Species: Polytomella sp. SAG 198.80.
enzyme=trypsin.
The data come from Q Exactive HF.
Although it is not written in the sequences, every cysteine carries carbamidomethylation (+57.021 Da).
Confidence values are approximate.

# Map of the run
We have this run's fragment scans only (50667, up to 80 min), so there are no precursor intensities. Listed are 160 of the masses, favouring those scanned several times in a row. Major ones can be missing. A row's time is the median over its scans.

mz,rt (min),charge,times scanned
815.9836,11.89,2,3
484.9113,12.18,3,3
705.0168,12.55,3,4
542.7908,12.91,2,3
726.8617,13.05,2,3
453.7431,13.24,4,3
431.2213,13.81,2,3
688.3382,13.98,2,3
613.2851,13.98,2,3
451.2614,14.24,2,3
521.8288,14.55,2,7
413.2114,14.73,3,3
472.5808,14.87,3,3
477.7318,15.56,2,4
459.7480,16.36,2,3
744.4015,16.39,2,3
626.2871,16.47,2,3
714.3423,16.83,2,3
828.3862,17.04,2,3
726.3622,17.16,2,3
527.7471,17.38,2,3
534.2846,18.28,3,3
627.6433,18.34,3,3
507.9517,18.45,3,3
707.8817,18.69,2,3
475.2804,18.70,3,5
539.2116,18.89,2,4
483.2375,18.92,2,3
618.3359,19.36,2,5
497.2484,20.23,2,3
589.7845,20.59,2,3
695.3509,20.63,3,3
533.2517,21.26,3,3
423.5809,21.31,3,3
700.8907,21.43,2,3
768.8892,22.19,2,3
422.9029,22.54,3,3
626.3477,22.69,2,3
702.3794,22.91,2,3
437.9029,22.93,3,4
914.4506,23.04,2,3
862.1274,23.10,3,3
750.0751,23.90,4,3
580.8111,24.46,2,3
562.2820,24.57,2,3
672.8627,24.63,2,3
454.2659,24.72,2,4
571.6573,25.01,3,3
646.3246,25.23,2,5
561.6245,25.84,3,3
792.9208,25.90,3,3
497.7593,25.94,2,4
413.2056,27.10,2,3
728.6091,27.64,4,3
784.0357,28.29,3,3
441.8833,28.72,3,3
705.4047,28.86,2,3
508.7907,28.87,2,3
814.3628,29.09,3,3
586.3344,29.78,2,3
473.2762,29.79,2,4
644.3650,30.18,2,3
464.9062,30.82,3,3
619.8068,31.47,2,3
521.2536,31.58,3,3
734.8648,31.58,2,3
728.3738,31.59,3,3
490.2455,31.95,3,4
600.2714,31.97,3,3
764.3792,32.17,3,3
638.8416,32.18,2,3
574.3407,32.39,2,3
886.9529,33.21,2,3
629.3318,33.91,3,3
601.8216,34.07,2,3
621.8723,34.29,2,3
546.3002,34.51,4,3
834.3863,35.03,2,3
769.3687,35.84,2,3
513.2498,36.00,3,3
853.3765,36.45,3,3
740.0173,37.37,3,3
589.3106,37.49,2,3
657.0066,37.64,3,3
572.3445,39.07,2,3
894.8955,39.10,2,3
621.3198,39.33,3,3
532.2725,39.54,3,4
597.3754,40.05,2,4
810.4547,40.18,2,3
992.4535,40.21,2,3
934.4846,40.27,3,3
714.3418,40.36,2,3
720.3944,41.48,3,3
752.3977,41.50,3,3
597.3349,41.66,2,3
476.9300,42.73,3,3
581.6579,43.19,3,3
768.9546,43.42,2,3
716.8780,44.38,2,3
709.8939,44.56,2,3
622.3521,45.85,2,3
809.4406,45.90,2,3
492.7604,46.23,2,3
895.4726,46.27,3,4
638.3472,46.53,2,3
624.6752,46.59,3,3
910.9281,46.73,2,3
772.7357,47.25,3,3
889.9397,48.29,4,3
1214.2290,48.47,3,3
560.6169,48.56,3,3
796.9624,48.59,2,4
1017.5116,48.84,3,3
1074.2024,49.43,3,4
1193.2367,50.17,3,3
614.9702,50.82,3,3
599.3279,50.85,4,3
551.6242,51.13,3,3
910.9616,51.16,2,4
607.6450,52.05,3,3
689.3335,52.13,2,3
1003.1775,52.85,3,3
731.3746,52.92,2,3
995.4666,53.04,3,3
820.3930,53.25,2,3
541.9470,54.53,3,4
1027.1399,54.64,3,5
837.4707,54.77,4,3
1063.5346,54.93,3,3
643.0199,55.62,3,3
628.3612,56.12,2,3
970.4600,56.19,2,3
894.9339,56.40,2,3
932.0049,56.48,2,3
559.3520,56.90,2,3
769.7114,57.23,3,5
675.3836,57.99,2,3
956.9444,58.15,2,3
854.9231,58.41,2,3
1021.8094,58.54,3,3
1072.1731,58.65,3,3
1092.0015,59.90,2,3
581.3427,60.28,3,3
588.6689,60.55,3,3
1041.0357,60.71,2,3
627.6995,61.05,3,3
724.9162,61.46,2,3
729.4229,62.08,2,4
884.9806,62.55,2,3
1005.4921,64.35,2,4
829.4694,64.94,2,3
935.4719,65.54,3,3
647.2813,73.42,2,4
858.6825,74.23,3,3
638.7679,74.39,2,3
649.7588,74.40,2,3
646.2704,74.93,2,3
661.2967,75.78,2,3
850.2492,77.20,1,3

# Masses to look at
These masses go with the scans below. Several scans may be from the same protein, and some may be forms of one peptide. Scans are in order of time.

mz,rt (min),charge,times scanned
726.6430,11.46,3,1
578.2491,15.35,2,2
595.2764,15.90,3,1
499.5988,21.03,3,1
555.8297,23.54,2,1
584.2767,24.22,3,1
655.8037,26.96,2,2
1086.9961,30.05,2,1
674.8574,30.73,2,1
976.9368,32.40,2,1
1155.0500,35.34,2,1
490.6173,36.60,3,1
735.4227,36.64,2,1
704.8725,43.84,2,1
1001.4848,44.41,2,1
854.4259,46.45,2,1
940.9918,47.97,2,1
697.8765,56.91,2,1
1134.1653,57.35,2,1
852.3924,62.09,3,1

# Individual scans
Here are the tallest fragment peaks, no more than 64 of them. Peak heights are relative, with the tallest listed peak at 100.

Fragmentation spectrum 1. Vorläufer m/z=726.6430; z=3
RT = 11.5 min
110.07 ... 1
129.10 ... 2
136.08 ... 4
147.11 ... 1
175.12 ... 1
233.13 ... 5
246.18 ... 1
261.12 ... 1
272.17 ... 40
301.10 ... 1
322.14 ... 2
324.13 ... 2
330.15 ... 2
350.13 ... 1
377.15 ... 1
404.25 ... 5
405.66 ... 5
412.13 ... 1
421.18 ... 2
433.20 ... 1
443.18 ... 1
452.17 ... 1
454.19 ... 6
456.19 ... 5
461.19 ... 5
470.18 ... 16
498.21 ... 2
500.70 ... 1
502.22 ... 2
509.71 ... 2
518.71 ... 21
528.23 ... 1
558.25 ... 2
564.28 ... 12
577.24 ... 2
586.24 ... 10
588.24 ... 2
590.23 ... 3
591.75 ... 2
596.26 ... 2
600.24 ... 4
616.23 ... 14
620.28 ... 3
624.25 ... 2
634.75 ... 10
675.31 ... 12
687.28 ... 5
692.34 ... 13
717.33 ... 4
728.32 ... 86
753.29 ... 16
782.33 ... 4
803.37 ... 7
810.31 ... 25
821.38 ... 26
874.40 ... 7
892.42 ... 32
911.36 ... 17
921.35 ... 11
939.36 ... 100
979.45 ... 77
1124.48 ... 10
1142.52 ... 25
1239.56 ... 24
Proposed peptides:
- (+42.01)-SGYEHHGEPYSAEQCGTVK (0.99)
Fragment assignments:
y1 +K 147.11
y2 +V 246.18
y4 +GT 404.25
y5 +C 564.28
y6 +Q 692.34
y7 +E 821.38
y8 +A 892.42
y9 +S 979.45
y10 +Y 1142.52
y11 +P 1239.56
y11++ 620.28
b3 +(+42.01)-SGY 350.13
b5 +EH 616.23
b6 +H 753.29
b6++ 377.15
b7 +G 810.31
b7++ 405.66
b8 +E 939.36
b8++ 470.18
b9++ +P 518.71
b10++ +Y 600.24
y1-H2O 129.10
y6-NH3 675.31
y7-H2O 803.37
y8-H2O 874.40
b8-H2O 921.35
b9-H2O++ 509.71
b11-H2O++ 634.75
a3 322.14
a5 588.24
a8 911.36
internal PY-CO 233.13
internal PY 261.12
internal HGE 324.13
internal HGEP 421.18
internal EHHG 461.19
imm. H 110.07
imm. Y 136.08

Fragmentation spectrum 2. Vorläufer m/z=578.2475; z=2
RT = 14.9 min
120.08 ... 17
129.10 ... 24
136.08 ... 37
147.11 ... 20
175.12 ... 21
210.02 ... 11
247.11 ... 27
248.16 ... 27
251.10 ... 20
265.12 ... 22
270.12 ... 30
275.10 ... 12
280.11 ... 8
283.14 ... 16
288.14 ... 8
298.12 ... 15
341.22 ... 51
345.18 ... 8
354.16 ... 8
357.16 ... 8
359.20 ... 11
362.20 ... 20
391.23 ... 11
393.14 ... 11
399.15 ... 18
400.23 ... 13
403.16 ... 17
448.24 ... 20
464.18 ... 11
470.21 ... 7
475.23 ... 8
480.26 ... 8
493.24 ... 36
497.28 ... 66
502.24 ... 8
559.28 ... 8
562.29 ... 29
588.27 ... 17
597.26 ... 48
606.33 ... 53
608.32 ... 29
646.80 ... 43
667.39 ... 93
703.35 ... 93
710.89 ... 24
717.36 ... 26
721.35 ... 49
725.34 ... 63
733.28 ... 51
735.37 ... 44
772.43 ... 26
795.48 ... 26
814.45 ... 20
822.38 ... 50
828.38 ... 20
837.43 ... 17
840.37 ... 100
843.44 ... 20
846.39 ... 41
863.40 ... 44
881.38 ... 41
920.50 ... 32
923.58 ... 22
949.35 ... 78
Proposed peptides:
- EWDYNAETK (0.99)
Fragment assignments:
y1 +K 147.11
y2 +T 248.16
y4 +AE 448.24
y5 +N 562.29
y6 +Y 725.34
y7 +D 840.37
y1-H2O 129.10
y3-H2O 359.20
y6-H2O++ 354.16
b2-H2O 298.12
a2 288.14
a3 403.16
internal DYN 393.14
internal DYNA 464.18
imm. Y 136.08

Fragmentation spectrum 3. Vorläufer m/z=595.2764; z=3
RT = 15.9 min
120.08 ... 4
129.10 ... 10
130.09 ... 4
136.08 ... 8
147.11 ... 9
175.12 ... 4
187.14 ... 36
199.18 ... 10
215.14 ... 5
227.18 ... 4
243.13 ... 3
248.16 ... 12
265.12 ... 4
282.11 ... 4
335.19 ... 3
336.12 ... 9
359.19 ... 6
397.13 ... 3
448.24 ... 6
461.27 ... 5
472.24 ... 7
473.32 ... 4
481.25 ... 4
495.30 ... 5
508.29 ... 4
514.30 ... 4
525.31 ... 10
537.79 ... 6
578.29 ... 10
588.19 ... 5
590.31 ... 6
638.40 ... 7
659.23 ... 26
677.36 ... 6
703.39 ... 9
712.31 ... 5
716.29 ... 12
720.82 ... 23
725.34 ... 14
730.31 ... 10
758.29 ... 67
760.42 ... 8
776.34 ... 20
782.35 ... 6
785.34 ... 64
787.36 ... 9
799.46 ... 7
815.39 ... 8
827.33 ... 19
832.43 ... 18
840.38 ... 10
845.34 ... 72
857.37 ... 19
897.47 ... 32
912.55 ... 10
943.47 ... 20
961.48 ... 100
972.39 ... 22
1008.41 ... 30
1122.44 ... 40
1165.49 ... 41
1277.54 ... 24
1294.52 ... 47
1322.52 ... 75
Compared with scan 2, this peptide measures about 628.33 Da heavier. Shared peaks include scan 2's y1, y2, y4 and y6.
Proposed peptides:
- TIEEREWDYNAETK (0.99)
Fragment assignments:
y1 +K 147.11
y2 +T 248.16
y4 +AE 448.24
y6 +YN 725.34
y11++ 720.82
y12++ +E 785.34
b2 +TI 215.14
y1-H2O 129.10
y1-NH3 130.09
y3-H2O 359.19
y11-NH3++ 712.31
y12-H2O++ 776.34
a2 187.14
imm. Y 136.08

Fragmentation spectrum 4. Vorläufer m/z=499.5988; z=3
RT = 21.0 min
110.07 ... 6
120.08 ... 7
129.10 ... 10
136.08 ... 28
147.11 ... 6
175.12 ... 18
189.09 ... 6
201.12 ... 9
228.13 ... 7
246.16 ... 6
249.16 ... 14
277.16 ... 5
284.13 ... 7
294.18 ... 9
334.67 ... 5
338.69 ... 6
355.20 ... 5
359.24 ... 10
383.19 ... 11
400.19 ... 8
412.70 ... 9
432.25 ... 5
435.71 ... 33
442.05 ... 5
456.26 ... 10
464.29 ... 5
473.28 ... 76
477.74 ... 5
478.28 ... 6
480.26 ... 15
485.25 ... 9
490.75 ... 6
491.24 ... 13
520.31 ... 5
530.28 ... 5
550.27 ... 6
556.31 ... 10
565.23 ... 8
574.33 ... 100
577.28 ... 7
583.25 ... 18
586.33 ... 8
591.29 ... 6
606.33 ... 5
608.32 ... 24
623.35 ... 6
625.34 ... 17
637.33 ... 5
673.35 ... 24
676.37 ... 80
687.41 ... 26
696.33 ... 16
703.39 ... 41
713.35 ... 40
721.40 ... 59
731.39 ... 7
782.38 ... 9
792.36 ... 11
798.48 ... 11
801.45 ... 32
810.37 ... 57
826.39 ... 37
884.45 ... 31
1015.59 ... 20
Proposed peptides:
- SEQHTLNLTNLAR (0.99)
Fragment assignments:
y1 +R 175.12
y2 +A 246.16
y3 +L 359.24
y4 +N 473.28
y5 +T 574.33
y6 +L 687.41
y7 +N 801.45
y9 +TL 1015.59
b5 583.25
b6 +L 696.33
b7 +N 810.37
y4-NH3 456.26
b5-H2O 565.23
b7-H2O 792.36
a2 189.09
a7 782.38
internal QHTL 480.26
imm. H 110.07

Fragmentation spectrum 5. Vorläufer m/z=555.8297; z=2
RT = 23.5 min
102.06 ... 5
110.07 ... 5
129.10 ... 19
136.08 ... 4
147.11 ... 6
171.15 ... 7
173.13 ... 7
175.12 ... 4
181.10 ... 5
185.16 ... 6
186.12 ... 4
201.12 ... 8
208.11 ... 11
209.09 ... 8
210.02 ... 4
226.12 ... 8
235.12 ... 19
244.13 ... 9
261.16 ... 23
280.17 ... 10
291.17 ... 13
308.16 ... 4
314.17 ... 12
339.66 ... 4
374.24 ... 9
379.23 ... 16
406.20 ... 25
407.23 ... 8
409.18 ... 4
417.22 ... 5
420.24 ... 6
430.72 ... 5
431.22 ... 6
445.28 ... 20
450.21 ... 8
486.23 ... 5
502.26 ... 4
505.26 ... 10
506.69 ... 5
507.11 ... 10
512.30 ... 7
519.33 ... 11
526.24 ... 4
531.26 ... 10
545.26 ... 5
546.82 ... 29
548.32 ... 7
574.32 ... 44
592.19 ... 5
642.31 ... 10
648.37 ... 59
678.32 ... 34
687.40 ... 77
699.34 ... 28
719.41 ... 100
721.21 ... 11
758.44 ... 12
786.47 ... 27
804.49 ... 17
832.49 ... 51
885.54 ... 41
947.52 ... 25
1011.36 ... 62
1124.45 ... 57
Proposed peptides:
- QPVVLEAINK (0.99)
Fragment assignments:
y1 +K 147.11
y2 +N 261.16
y3 +I 374.24
y4 +A 445.28
y5 +E 574.32
y6 +L 687.40
y7 +V 786.47
y8 +V 885.54
b2 +QP 226.12
y1-H2O 129.10
y2-NH3 244.13
b2-H2O 208.11
b2-NH3 209.09
b3-NH3 308.16
b4-NH3 407.23
b5-H2O 519.33
b6-H2O 648.37
b7-H2O 719.41
b8-H2O 832.49
b9-NH3 947.52
parent-H2O++ 546.82
internal LEA 314.17
imm. E 102.06

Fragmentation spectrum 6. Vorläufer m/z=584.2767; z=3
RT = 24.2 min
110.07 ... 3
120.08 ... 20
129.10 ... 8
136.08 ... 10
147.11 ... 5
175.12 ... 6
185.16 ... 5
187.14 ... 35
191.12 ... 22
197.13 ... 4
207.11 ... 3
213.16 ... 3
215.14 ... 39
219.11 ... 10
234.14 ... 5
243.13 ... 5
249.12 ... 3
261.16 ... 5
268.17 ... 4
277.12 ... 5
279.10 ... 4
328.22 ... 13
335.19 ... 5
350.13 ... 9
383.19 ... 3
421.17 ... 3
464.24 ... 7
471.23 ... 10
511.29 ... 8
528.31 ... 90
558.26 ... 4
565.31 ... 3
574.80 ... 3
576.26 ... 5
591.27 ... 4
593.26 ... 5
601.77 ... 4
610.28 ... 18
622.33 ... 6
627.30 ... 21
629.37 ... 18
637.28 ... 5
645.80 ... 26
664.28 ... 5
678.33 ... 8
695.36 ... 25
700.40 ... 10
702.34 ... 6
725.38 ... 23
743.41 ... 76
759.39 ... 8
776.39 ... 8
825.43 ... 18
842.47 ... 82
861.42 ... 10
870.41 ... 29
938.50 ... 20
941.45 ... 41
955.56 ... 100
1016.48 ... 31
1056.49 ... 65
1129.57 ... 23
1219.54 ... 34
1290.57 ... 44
Proposed peptides:
- AFEIAYDAKDYETSK (0.99)
Fragment assignments:
y1 +K 147.11
y2 +S 234.14
y3 +T 335.19
y4 +E 464.24
y5 +Y 627.30
y7 +KD 870.41
y8 +A 941.45
y8++ 471.23
y9 +D 1056.49
y10 +Y 1219.54
y10++ 610.28
y11 +A 1290.57
y11++ 645.80
y12++ +I 702.34
b2 +AF 219.11
y1-H2O 129.10
y10-NH3++ 601.77
y11-NH3++ 637.28
a2 191.12
internal AYD 350.13
imm. F 120.08
imm. Y 136.08

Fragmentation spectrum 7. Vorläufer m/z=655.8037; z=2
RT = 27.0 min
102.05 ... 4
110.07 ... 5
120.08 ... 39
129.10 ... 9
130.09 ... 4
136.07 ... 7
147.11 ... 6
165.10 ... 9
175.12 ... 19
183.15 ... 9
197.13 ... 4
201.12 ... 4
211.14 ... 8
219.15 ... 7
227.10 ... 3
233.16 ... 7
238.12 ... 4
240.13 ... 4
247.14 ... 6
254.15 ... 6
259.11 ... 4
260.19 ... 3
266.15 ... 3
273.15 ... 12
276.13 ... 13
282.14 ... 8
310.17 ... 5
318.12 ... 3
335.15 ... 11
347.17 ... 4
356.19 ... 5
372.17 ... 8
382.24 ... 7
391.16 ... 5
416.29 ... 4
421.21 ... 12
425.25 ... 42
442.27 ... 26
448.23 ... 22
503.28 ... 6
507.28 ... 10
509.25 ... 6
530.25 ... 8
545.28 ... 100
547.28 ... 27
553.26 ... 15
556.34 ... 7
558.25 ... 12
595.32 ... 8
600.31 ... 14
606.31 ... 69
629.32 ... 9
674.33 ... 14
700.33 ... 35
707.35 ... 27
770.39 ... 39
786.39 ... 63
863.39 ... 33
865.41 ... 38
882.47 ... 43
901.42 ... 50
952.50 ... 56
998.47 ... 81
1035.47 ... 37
Proposed peptides:
- FQATYFDQYK (0.99)
Fragment assignments:
y1 +K 147.11
y2 +Y 310.17
y4 +DQ 553.26
y5 +F 700.33
y6 +Y 863.39
y8 +AT 1035.47
b2 +FQ 276.13
b3 +A 347.17
y1-H2O 129.10
y1-NH3 130.09
y3-NH3 421.21
b2-NH3 259.11
imm. F 120.08
imm. Y 136.07

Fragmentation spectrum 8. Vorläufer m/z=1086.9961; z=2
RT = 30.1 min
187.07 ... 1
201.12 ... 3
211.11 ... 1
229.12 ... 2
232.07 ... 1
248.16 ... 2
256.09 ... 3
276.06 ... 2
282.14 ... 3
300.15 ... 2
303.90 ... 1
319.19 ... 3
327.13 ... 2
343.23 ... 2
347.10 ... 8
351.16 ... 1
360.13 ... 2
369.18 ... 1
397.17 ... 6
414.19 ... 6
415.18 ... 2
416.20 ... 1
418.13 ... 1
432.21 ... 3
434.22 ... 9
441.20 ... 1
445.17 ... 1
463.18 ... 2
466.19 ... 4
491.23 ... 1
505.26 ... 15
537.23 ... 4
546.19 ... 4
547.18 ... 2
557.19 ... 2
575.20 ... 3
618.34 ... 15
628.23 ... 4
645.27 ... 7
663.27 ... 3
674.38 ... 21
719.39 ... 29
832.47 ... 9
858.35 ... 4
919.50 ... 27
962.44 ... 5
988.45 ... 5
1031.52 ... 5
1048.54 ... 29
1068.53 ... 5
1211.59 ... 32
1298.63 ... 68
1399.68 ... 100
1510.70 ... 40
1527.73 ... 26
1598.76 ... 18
Proposed peptides:
- EVADCAQTSYESLTLADATK (0.99)
Fragment assignments:
y2 +TK 248.16
y3 +A 319.19
y4 +D 434.22
y5 +A 505.26
y6 +L 618.34
y7 +T 719.39
y8 +L 832.47
y9 +S 919.50
y10 +E 1048.54
y11 +Y 1211.59
y12 +S 1298.63
y13 +T 1399.68
y14 +Q 1527.73
y15 +A 1598.76
b2 +EV 229.12
b3 +A 300.15
b4 +D 415.18
b5 +C 575.20
y10-NH3 1031.52
y14-NH3 1510.70
b2-H2O 211.11
b3-H2O 282.14
b4-H2O 397.17
b5-H2O 557.19
b6-H2O 628.23
a2 201.12
internal AD 187.07
internal CA 232.07
internal DC 276.06
internal ADC 347.10
internal CAQ 360.13
internal ADCA 418.13

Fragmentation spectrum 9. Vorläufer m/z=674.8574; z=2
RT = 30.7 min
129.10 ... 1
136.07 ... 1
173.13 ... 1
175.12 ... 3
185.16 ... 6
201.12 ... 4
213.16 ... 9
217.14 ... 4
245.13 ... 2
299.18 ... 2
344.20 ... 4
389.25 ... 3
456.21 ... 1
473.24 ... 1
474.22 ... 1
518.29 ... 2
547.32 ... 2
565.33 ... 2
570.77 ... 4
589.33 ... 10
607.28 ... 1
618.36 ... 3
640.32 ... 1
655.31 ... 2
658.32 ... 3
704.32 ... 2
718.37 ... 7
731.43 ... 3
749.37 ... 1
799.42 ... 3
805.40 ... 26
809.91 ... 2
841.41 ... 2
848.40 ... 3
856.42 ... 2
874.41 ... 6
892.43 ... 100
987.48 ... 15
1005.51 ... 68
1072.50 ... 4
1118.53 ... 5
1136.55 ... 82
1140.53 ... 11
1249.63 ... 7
Proposed peptides:
- VLMLSSEAETLR (0.99)
Fragment assignments:
y1 +R 175.12
y3 +TL 389.25
y4 +E 518.29
y5 +A 589.33
y6 +E 718.37
y7 +S 805.40
y8 +S 892.43
y9 +L 1005.51
y10 +M 1136.55
y11 +L 1249.63
b2 +VL 213.16
b3 +M 344.20
y8-H2O 874.41
a2 185.16
internal LS-CO 173.13
internal LS 201.12
internal LM-CO 217.14
internal LM 245.13

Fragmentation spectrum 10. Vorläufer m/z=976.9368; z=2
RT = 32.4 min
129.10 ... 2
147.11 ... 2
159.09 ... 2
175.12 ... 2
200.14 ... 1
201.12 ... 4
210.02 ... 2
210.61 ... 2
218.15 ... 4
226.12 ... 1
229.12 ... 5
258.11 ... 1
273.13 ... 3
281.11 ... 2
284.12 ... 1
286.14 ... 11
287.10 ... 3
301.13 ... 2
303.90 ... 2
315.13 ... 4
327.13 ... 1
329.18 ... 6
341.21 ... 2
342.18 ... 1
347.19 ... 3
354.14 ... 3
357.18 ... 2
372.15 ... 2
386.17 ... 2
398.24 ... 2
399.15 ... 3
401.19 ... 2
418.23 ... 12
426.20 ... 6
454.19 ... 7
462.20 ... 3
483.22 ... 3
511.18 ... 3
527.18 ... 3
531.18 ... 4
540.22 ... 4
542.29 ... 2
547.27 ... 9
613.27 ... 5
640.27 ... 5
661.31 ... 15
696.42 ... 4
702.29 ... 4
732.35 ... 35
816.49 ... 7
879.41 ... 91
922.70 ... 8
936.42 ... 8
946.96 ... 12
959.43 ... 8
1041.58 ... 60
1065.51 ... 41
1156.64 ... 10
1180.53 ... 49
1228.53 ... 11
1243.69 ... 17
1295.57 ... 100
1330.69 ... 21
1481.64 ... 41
Proposed peptides:
- VEGANWDDSVFANEAEAK selected as M+1 (0.98)
Fragment assignments:
y1 +K 147.11
y2 +A 218.15
y3 +E 347.19
y4 +A 418.23
y5 +E 547.27
y6 +N 661.31
y7 +A 732.35
y8 +F 879.41
y10 +SV 1065.51
y11 +D 1180.53
y12 +D 1295.57
y13 +W 1481.64
b2 +VE 229.12
b3 +G 286.14
b4 +A 357.18
y1-H2O 129.10
y2-H2O 200.14
y3-H2O 329.18
b5-NH3 454.19
b6-NH3 640.27
a2 201.12
internal NW-CO 273.13
internal NW 301.13
internal ANE 315.13
internal EGAN 372.15
internal FANE 462.20
internal NWDD 531.18
imm. W 159.09

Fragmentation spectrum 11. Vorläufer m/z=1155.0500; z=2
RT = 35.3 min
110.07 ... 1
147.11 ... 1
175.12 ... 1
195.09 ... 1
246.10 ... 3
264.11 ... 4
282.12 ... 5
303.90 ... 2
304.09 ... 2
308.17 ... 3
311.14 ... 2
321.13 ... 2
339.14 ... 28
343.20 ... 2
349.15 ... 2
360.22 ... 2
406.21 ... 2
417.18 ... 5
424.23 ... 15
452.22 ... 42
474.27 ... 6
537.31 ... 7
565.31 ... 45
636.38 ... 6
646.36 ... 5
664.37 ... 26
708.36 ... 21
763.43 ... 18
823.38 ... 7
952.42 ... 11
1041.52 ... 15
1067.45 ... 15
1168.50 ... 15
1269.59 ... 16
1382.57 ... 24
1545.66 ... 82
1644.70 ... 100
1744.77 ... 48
Proposed peptides:
- GSHGIIVVYDVTDEDSFNNVK selected as M+1 (0.99)
Fragment assignments:
y1 +K 147.11
y3 +NV 360.22
y4 +N 474.27
y6 +SF 708.36
y7 +D 823.38
y8 +E 952.42
y9 +D 1067.45
y10 +T 1168.50
y12 +DV 1382.57
y13 +Y 1545.66
y14 +V 1644.70
b3 +GSH 282.12
b4 +G 339.14
b5 +I 452.22
b6 +I 565.31
b7 +V 664.37
b8 +V 763.43
b10 +YD 1041.52
y3-NH3 343.20
b3-H2O 264.11
b4-H2O 321.13
b7-H2O 646.36
a4 311.14
a5 424.23
a6 537.31
a7 636.38
internal HG 195.09
internal HGI 308.17
internal SFN 349.15
imm. H 110.07

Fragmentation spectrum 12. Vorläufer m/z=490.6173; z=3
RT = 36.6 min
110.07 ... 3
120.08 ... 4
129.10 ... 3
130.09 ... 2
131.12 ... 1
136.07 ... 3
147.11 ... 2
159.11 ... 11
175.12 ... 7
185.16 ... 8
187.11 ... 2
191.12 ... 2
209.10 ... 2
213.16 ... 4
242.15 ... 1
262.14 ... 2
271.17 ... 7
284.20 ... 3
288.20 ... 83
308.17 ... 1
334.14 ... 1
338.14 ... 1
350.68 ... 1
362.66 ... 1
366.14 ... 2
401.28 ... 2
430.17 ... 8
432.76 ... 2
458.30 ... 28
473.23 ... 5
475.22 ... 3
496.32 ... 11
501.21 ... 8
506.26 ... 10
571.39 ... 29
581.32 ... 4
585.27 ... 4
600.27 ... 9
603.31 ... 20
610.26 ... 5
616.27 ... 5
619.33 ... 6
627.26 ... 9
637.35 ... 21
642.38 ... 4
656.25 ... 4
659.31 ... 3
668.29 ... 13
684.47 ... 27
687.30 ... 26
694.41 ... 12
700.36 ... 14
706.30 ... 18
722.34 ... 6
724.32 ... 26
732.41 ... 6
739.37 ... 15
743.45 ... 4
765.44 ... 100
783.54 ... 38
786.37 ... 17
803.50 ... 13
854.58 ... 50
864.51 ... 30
Proposed peptides:
- SVYEHAVILGIIR (0.99)
Fragment assignments:
y1 +R 175.12
y2 +I 288.20
y3 +I 401.28
y4 +G 458.30
y5 +L 571.39
y6 +I 684.47
y7 +V 783.54
y8 +A 854.58
y9++ +H 496.32
y11++ +YE 642.38
b2 +SV 187.11
b5 +YEH 616.27
b6 +A 687.30
b7 +V 786.37
y2-NH3 271.17
a2 159.11
internal VI-CO 185.16
internal HA 209.10
internal VI 213.16
internal AVI 284.20
internal HAV 308.17
internal EHA 338.14
internal YEH 430.17
internal YEHA 501.21
imm. H 110.07
imm. Y 136.07

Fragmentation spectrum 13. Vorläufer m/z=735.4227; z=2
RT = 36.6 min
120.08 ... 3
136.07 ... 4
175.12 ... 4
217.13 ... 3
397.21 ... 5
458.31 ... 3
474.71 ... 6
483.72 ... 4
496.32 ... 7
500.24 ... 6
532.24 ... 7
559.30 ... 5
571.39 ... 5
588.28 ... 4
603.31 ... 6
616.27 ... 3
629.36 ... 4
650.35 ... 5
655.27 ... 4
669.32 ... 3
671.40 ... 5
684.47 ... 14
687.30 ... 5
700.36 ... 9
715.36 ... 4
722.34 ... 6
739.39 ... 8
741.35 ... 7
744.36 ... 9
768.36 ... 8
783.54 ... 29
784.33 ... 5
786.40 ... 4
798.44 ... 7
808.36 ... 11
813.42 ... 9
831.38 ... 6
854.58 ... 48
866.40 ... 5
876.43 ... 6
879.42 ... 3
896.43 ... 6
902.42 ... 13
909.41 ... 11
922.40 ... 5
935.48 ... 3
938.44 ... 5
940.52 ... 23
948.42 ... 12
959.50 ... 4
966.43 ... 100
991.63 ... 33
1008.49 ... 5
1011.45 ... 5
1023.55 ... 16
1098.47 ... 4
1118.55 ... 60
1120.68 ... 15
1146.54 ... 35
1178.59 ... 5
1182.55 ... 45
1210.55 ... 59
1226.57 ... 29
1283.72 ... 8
The same neutral mass as scan 12, at another charge and at about the same time. Recurring here: that scan's b6, y1, y4, y5, y6, y7, y8 and y9++.
Proposed peptides:
- SVYEHAVILGIIR (0.99)
Fragment assignments:
y1 +R 175.12
y4 +GII 458.31
y5 +L 571.39
y6 +I 684.47
y7 +V 783.54
y8 +A 854.58
y9 +H 991.63
y9++ 496.32
y10 +E 1120.68
b5 616.27
b6 +A 687.30
b7-H2O 768.36
imm. Y 136.07

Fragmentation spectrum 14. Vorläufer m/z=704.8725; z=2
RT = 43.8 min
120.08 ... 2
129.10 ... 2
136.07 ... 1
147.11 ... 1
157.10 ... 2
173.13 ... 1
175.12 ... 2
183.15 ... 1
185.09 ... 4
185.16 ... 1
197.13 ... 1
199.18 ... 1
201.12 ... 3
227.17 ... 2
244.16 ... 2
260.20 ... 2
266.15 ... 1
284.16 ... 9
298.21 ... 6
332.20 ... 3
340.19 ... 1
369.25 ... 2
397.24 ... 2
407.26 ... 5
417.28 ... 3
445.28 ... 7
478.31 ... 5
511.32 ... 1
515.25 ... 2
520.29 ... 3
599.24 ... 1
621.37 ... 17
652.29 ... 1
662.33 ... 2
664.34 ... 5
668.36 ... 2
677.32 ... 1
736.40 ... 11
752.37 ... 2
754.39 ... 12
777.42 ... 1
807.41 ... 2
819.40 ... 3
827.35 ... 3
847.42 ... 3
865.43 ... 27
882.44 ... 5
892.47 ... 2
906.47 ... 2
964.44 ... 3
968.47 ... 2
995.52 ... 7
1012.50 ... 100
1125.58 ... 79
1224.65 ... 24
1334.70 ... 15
Proposed peptides: not identified

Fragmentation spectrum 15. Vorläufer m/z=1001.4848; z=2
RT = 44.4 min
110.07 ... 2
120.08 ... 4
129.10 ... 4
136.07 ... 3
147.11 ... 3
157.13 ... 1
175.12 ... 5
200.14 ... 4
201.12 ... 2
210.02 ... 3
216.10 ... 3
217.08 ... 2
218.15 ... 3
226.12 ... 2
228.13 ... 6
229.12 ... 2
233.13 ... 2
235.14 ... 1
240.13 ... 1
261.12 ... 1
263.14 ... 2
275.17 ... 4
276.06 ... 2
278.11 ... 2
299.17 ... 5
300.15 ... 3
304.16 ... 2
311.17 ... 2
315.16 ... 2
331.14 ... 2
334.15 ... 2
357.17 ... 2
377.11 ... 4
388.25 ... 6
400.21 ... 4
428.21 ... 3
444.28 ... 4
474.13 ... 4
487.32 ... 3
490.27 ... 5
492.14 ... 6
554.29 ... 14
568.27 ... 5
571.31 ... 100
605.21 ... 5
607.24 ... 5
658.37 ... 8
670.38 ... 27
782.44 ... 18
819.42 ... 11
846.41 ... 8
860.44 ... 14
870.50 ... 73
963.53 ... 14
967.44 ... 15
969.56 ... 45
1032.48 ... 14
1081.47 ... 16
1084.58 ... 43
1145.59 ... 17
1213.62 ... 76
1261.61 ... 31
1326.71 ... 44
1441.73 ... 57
Proposed peptides:
- ALDTCDLEDVSIVPGIER (0.99)
Fragment assignments:
y1 +R 175.12
y2 +E 304.16
y5 +PGI 571.31
y6 +V 670.38
y8 +SI 870.50
y9 +V 969.56
y10 +D 1084.58
y11 +E 1213.62
y12 +L 1326.71
y13 +D 1441.73
b3 +ALD 300.15
y3-NH3 400.21
y5-NH3 554.29
a2 157.13
internal SI 201.12
internal DT 217.08
internal LD 229.12
internal CD 276.06

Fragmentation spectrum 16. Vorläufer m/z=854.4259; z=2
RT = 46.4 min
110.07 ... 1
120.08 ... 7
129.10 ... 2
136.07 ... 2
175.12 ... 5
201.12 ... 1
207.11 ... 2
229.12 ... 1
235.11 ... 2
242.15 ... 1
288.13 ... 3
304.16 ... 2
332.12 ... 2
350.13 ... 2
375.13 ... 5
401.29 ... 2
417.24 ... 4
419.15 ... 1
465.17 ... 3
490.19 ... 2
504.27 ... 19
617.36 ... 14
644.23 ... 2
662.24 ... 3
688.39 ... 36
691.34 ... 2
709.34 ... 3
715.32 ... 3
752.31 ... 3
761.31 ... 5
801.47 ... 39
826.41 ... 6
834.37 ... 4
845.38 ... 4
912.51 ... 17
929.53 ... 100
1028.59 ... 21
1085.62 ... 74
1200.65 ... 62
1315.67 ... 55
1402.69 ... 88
Proposed peptides:
- ASFSDDGVQLALSLER (0.99)
Fragment assignments:
y1 +R 175.12
y2 +E 304.16
y3 +L 417.24
y4 +S 504.27
y5 +L 617.36
y6 +A 688.39
y7 +L 801.47
y8 +Q 929.53
y9 +V 1028.59
y10 +G 1085.62
y11 +D 1200.65
y12 +D 1315.67
y13 +S 1402.69
y8-NH3 912.51
b3-H2O 288.13
b5-H2O 490.19
b7-H2O 662.24
b8-H2O 761.31
internal LS 201.12
internal SF-CO 207.11
internal SF 235.11
internal QL 242.15
internal FSD-H2O 332.12
internal FSD 350.13
imm. F 120.08

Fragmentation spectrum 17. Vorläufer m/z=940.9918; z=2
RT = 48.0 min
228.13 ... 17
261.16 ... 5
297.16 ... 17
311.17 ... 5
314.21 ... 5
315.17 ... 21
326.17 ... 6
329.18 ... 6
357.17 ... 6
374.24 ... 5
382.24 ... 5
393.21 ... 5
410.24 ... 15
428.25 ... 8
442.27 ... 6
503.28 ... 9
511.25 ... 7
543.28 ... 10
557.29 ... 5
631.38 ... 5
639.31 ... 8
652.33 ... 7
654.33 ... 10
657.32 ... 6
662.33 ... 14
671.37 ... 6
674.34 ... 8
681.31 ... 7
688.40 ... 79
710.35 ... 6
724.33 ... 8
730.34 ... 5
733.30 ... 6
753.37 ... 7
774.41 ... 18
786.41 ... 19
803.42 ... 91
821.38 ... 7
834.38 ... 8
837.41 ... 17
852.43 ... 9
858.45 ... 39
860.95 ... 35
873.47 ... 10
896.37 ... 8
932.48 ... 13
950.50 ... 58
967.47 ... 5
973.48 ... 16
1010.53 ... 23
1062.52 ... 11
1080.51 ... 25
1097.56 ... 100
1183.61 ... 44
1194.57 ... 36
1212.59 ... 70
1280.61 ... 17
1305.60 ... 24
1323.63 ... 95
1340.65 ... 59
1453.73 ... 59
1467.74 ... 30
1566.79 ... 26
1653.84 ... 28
Proposed peptides: unidentified
Several fragments fit a peptide of similar m/z: YSLFDPCKEM(+15.99)AYIPLDPVMQAQGK (3+), giving b4 511.25, y6 662.33, y8 858.45, y9 973.48, y11 1183.61

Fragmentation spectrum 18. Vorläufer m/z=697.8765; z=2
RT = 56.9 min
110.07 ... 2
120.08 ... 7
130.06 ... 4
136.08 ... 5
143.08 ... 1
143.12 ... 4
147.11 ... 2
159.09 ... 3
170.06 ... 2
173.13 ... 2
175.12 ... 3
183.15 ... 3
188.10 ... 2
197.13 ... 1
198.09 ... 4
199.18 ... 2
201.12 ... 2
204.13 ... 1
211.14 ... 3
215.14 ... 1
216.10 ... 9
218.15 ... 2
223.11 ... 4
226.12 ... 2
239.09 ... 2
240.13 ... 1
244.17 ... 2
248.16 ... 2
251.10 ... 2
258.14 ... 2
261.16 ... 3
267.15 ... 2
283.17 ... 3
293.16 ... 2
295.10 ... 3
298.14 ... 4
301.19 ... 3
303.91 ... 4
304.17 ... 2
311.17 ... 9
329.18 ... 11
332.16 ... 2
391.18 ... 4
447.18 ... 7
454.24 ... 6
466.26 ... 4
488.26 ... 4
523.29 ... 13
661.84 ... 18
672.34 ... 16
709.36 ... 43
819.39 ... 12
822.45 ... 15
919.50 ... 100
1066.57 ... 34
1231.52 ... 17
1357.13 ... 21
Proposed peptides:
- NTLFPIWGFATK (0.99)
Fragment assignments:
y1 +K 147.11
y2 +T 248.16
y4 +FA 466.26
y5 +G 523.29
y6 +W 709.36
y7 +I 822.45
y8 +P 919.50
y9 +F 1066.57
b2 +NT 216.10
b3 +L 329.18
b2-H2O 198.09
b3-H2O 311.17
a2 188.10
a3 301.19
internal PI-CO 183.15
internal TL-H2O 197.13
internal PI 211.14
internal TL 215.14
internal LF 261.16
internal WGF 391.18
internal PIWG 454.24
internal PIWGFA 672.34
imm. F 120.08
imm. W 159.09

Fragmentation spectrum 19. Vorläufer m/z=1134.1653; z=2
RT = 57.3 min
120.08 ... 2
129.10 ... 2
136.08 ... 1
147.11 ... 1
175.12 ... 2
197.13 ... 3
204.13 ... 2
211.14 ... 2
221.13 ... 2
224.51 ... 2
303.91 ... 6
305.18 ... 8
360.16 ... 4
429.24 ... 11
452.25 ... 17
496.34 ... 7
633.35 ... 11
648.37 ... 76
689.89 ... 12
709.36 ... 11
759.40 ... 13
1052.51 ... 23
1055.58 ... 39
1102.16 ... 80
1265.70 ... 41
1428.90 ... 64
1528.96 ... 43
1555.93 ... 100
Proposed peptides:
- VM(+15.99)RPLELISPLLIQPVFTGK (0.90)
Fragment assignments:
y1 +K 147.11
y2 +G 204.13
y3 +T 305.18
y4 +F 452.25
y6 +PV 648.37
b9 1055.58
b11 +PL 1265.70
b12++ +L 689.89
y1-H2O 129.10
y7-NH3 759.40
parent-CH4SO++ 1102.16
imm. F 120.08

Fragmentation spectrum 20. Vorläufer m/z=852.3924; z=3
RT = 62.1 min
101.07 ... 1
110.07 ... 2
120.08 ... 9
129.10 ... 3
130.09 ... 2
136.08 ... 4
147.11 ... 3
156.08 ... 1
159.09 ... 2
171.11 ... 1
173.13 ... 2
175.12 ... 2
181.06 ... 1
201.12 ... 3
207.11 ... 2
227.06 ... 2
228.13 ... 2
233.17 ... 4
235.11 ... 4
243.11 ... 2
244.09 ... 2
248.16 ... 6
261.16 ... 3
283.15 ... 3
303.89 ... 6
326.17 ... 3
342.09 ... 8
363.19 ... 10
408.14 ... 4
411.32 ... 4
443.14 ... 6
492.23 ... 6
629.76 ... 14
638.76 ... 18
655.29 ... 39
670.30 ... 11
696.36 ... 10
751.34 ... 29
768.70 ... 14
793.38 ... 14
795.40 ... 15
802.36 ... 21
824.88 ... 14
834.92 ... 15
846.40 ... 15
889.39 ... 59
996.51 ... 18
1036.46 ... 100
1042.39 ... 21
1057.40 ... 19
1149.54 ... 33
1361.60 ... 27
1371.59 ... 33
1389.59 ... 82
Proposed peptides:
- QDDSDLDRNFSLLFSFYEDTK (0.99)
Fragment assignments:
y1 +K 147.11
y2 +T 248.16
y3 +D 363.19
y4 +E 492.23
y5 +Y 655.29
y6 +F 802.36
y7 +S 889.39
y8 +F 1036.46
y9 +L 1149.54
b2 +QD 244.09
y1-H2O 129.10
y1-NH3 130.09
b2-NH3 227.06
b3-NH3 342.09
b11-NH3++ 638.76
b12-NH3 1389.59
b14-H2O++ 824.88
a1 101.07
internal SL-CO 173.13
internal SL 201.12
internal FS-CO 207.11
internal LF-CO 233.17
internal FS 235.11
internal LF 261.16
internal YED 408.14
imm. F 120.08
imm. Y 136.08

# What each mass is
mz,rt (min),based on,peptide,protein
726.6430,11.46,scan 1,(+42.01)-SGYEHHGEPYSAEQCGTVK,Aspartate/glutamate/uridylate kinase domain-containing protein (A0A7S0VA30)
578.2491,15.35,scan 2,EWDYNAETK,CSN8/PSMD8/EIF3K domain-containing protein (A0A6U0XYY1)
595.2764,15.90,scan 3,TIEEREWDYNAETK,CSN8/PSMD8/EIF3K domain-containing protein (A0A6U0XYY1)
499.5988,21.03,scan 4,SEQHTLNLTNLAR,Aspartate/glutamate/uridylate kinase domain-containing protein (A0A7S0VA30)
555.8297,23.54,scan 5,QPVVLEAINK,Peroxisomal membrane protein 11C (A0A7S0US10)
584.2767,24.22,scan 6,AFEIAYDAKDYETSK,CSN8/PSMD8/EIF3K domain-containing protein (A0A6U0XYY1)
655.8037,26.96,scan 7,FQATYFDQYK,acetate--CoA ligase (A6XGS5)
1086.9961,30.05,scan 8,EVADCAQTSYESLTLADATK,CSN8/PSMD8/EIF3K domain-containing protein (A0A6U0XYY1)
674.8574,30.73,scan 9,VLMLSSEAETLR,CSN8/PSMD8/EIF3K domain-containing protein (A0A6U0XYY1)
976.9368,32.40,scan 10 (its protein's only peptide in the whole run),VEGANWDDSVFANEAEAK selected as M+1,Uncharacterized protein (A0A7S0VU82) (rests on one peptide)
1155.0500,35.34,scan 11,GSHGIIVVYDVTDEDSFNNVK selected as M+1,Uncharacterized protein (A0A7S0UPC8)
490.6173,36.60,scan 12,SVYEHAVILGIIR,CSN8/PSMD8/EIF3K domain-containing protein (A0A6U0XYY1)
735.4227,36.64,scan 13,SVYEHAVILGIIR,CSN8/PSMD8/EIF3K domain-containing protein (A0A6U0XYY1)
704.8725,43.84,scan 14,no label,-
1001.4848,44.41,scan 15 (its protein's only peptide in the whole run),ALDTCDLEDVSIVPGIER,DOMON domain-containing protein (A0A6U0YLC1) (rests on one peptide)
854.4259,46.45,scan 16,ASFSDDGVQLALSLER,CSN8/PSMD8/EIF3K domain-containing protein (A0A6U0XYY1)
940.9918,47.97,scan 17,no label,-
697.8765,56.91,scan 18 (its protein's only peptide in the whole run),NTLFPIWGFATK,Dynein axonemal intermediate chain 4 (A0A7S0ULV6) (rests on one peptide)
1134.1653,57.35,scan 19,VM(+15.99)RPLELISPLLIQPVFTGK,Peroxisomal membrane protein 11C (A0A7S0US10)
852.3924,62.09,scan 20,QDDSDLDRNFSLLFSFYEDTK,CSN8/PSMD8/EIF3K domain-containing protein (A0A6U0XYY1)

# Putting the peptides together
- Scans 1 and 4: 2 peptides of Aspartate/glutamate/uridylate kinase domain-containing protein (PPAR00522_LOCUS15397, A0A7S0VA30, Polytomella parva). These scans cover residues 2-20 and 42-54 of its 291 residues.
- Scans 2, 3, 6, 8, 9, 12, 13, 16 and 20: 8 peptides of CSN8/PSMD8/EIF3K domain-containing protein (PPAR00522_LOCUS17846, A0A6U0XYY1, Polytomella parva). These scans cover residues 12-26, 61-94, 135-150 and 187-232 of its 271 residues.
- Scans 5 and 19: 2 peptides of Peroxisomal membrane protein 11C (PPAR00522_LOCUS6639, A0A7S0US10, Polytomella parva). These scans cover residues 59-88 of its 223 residues.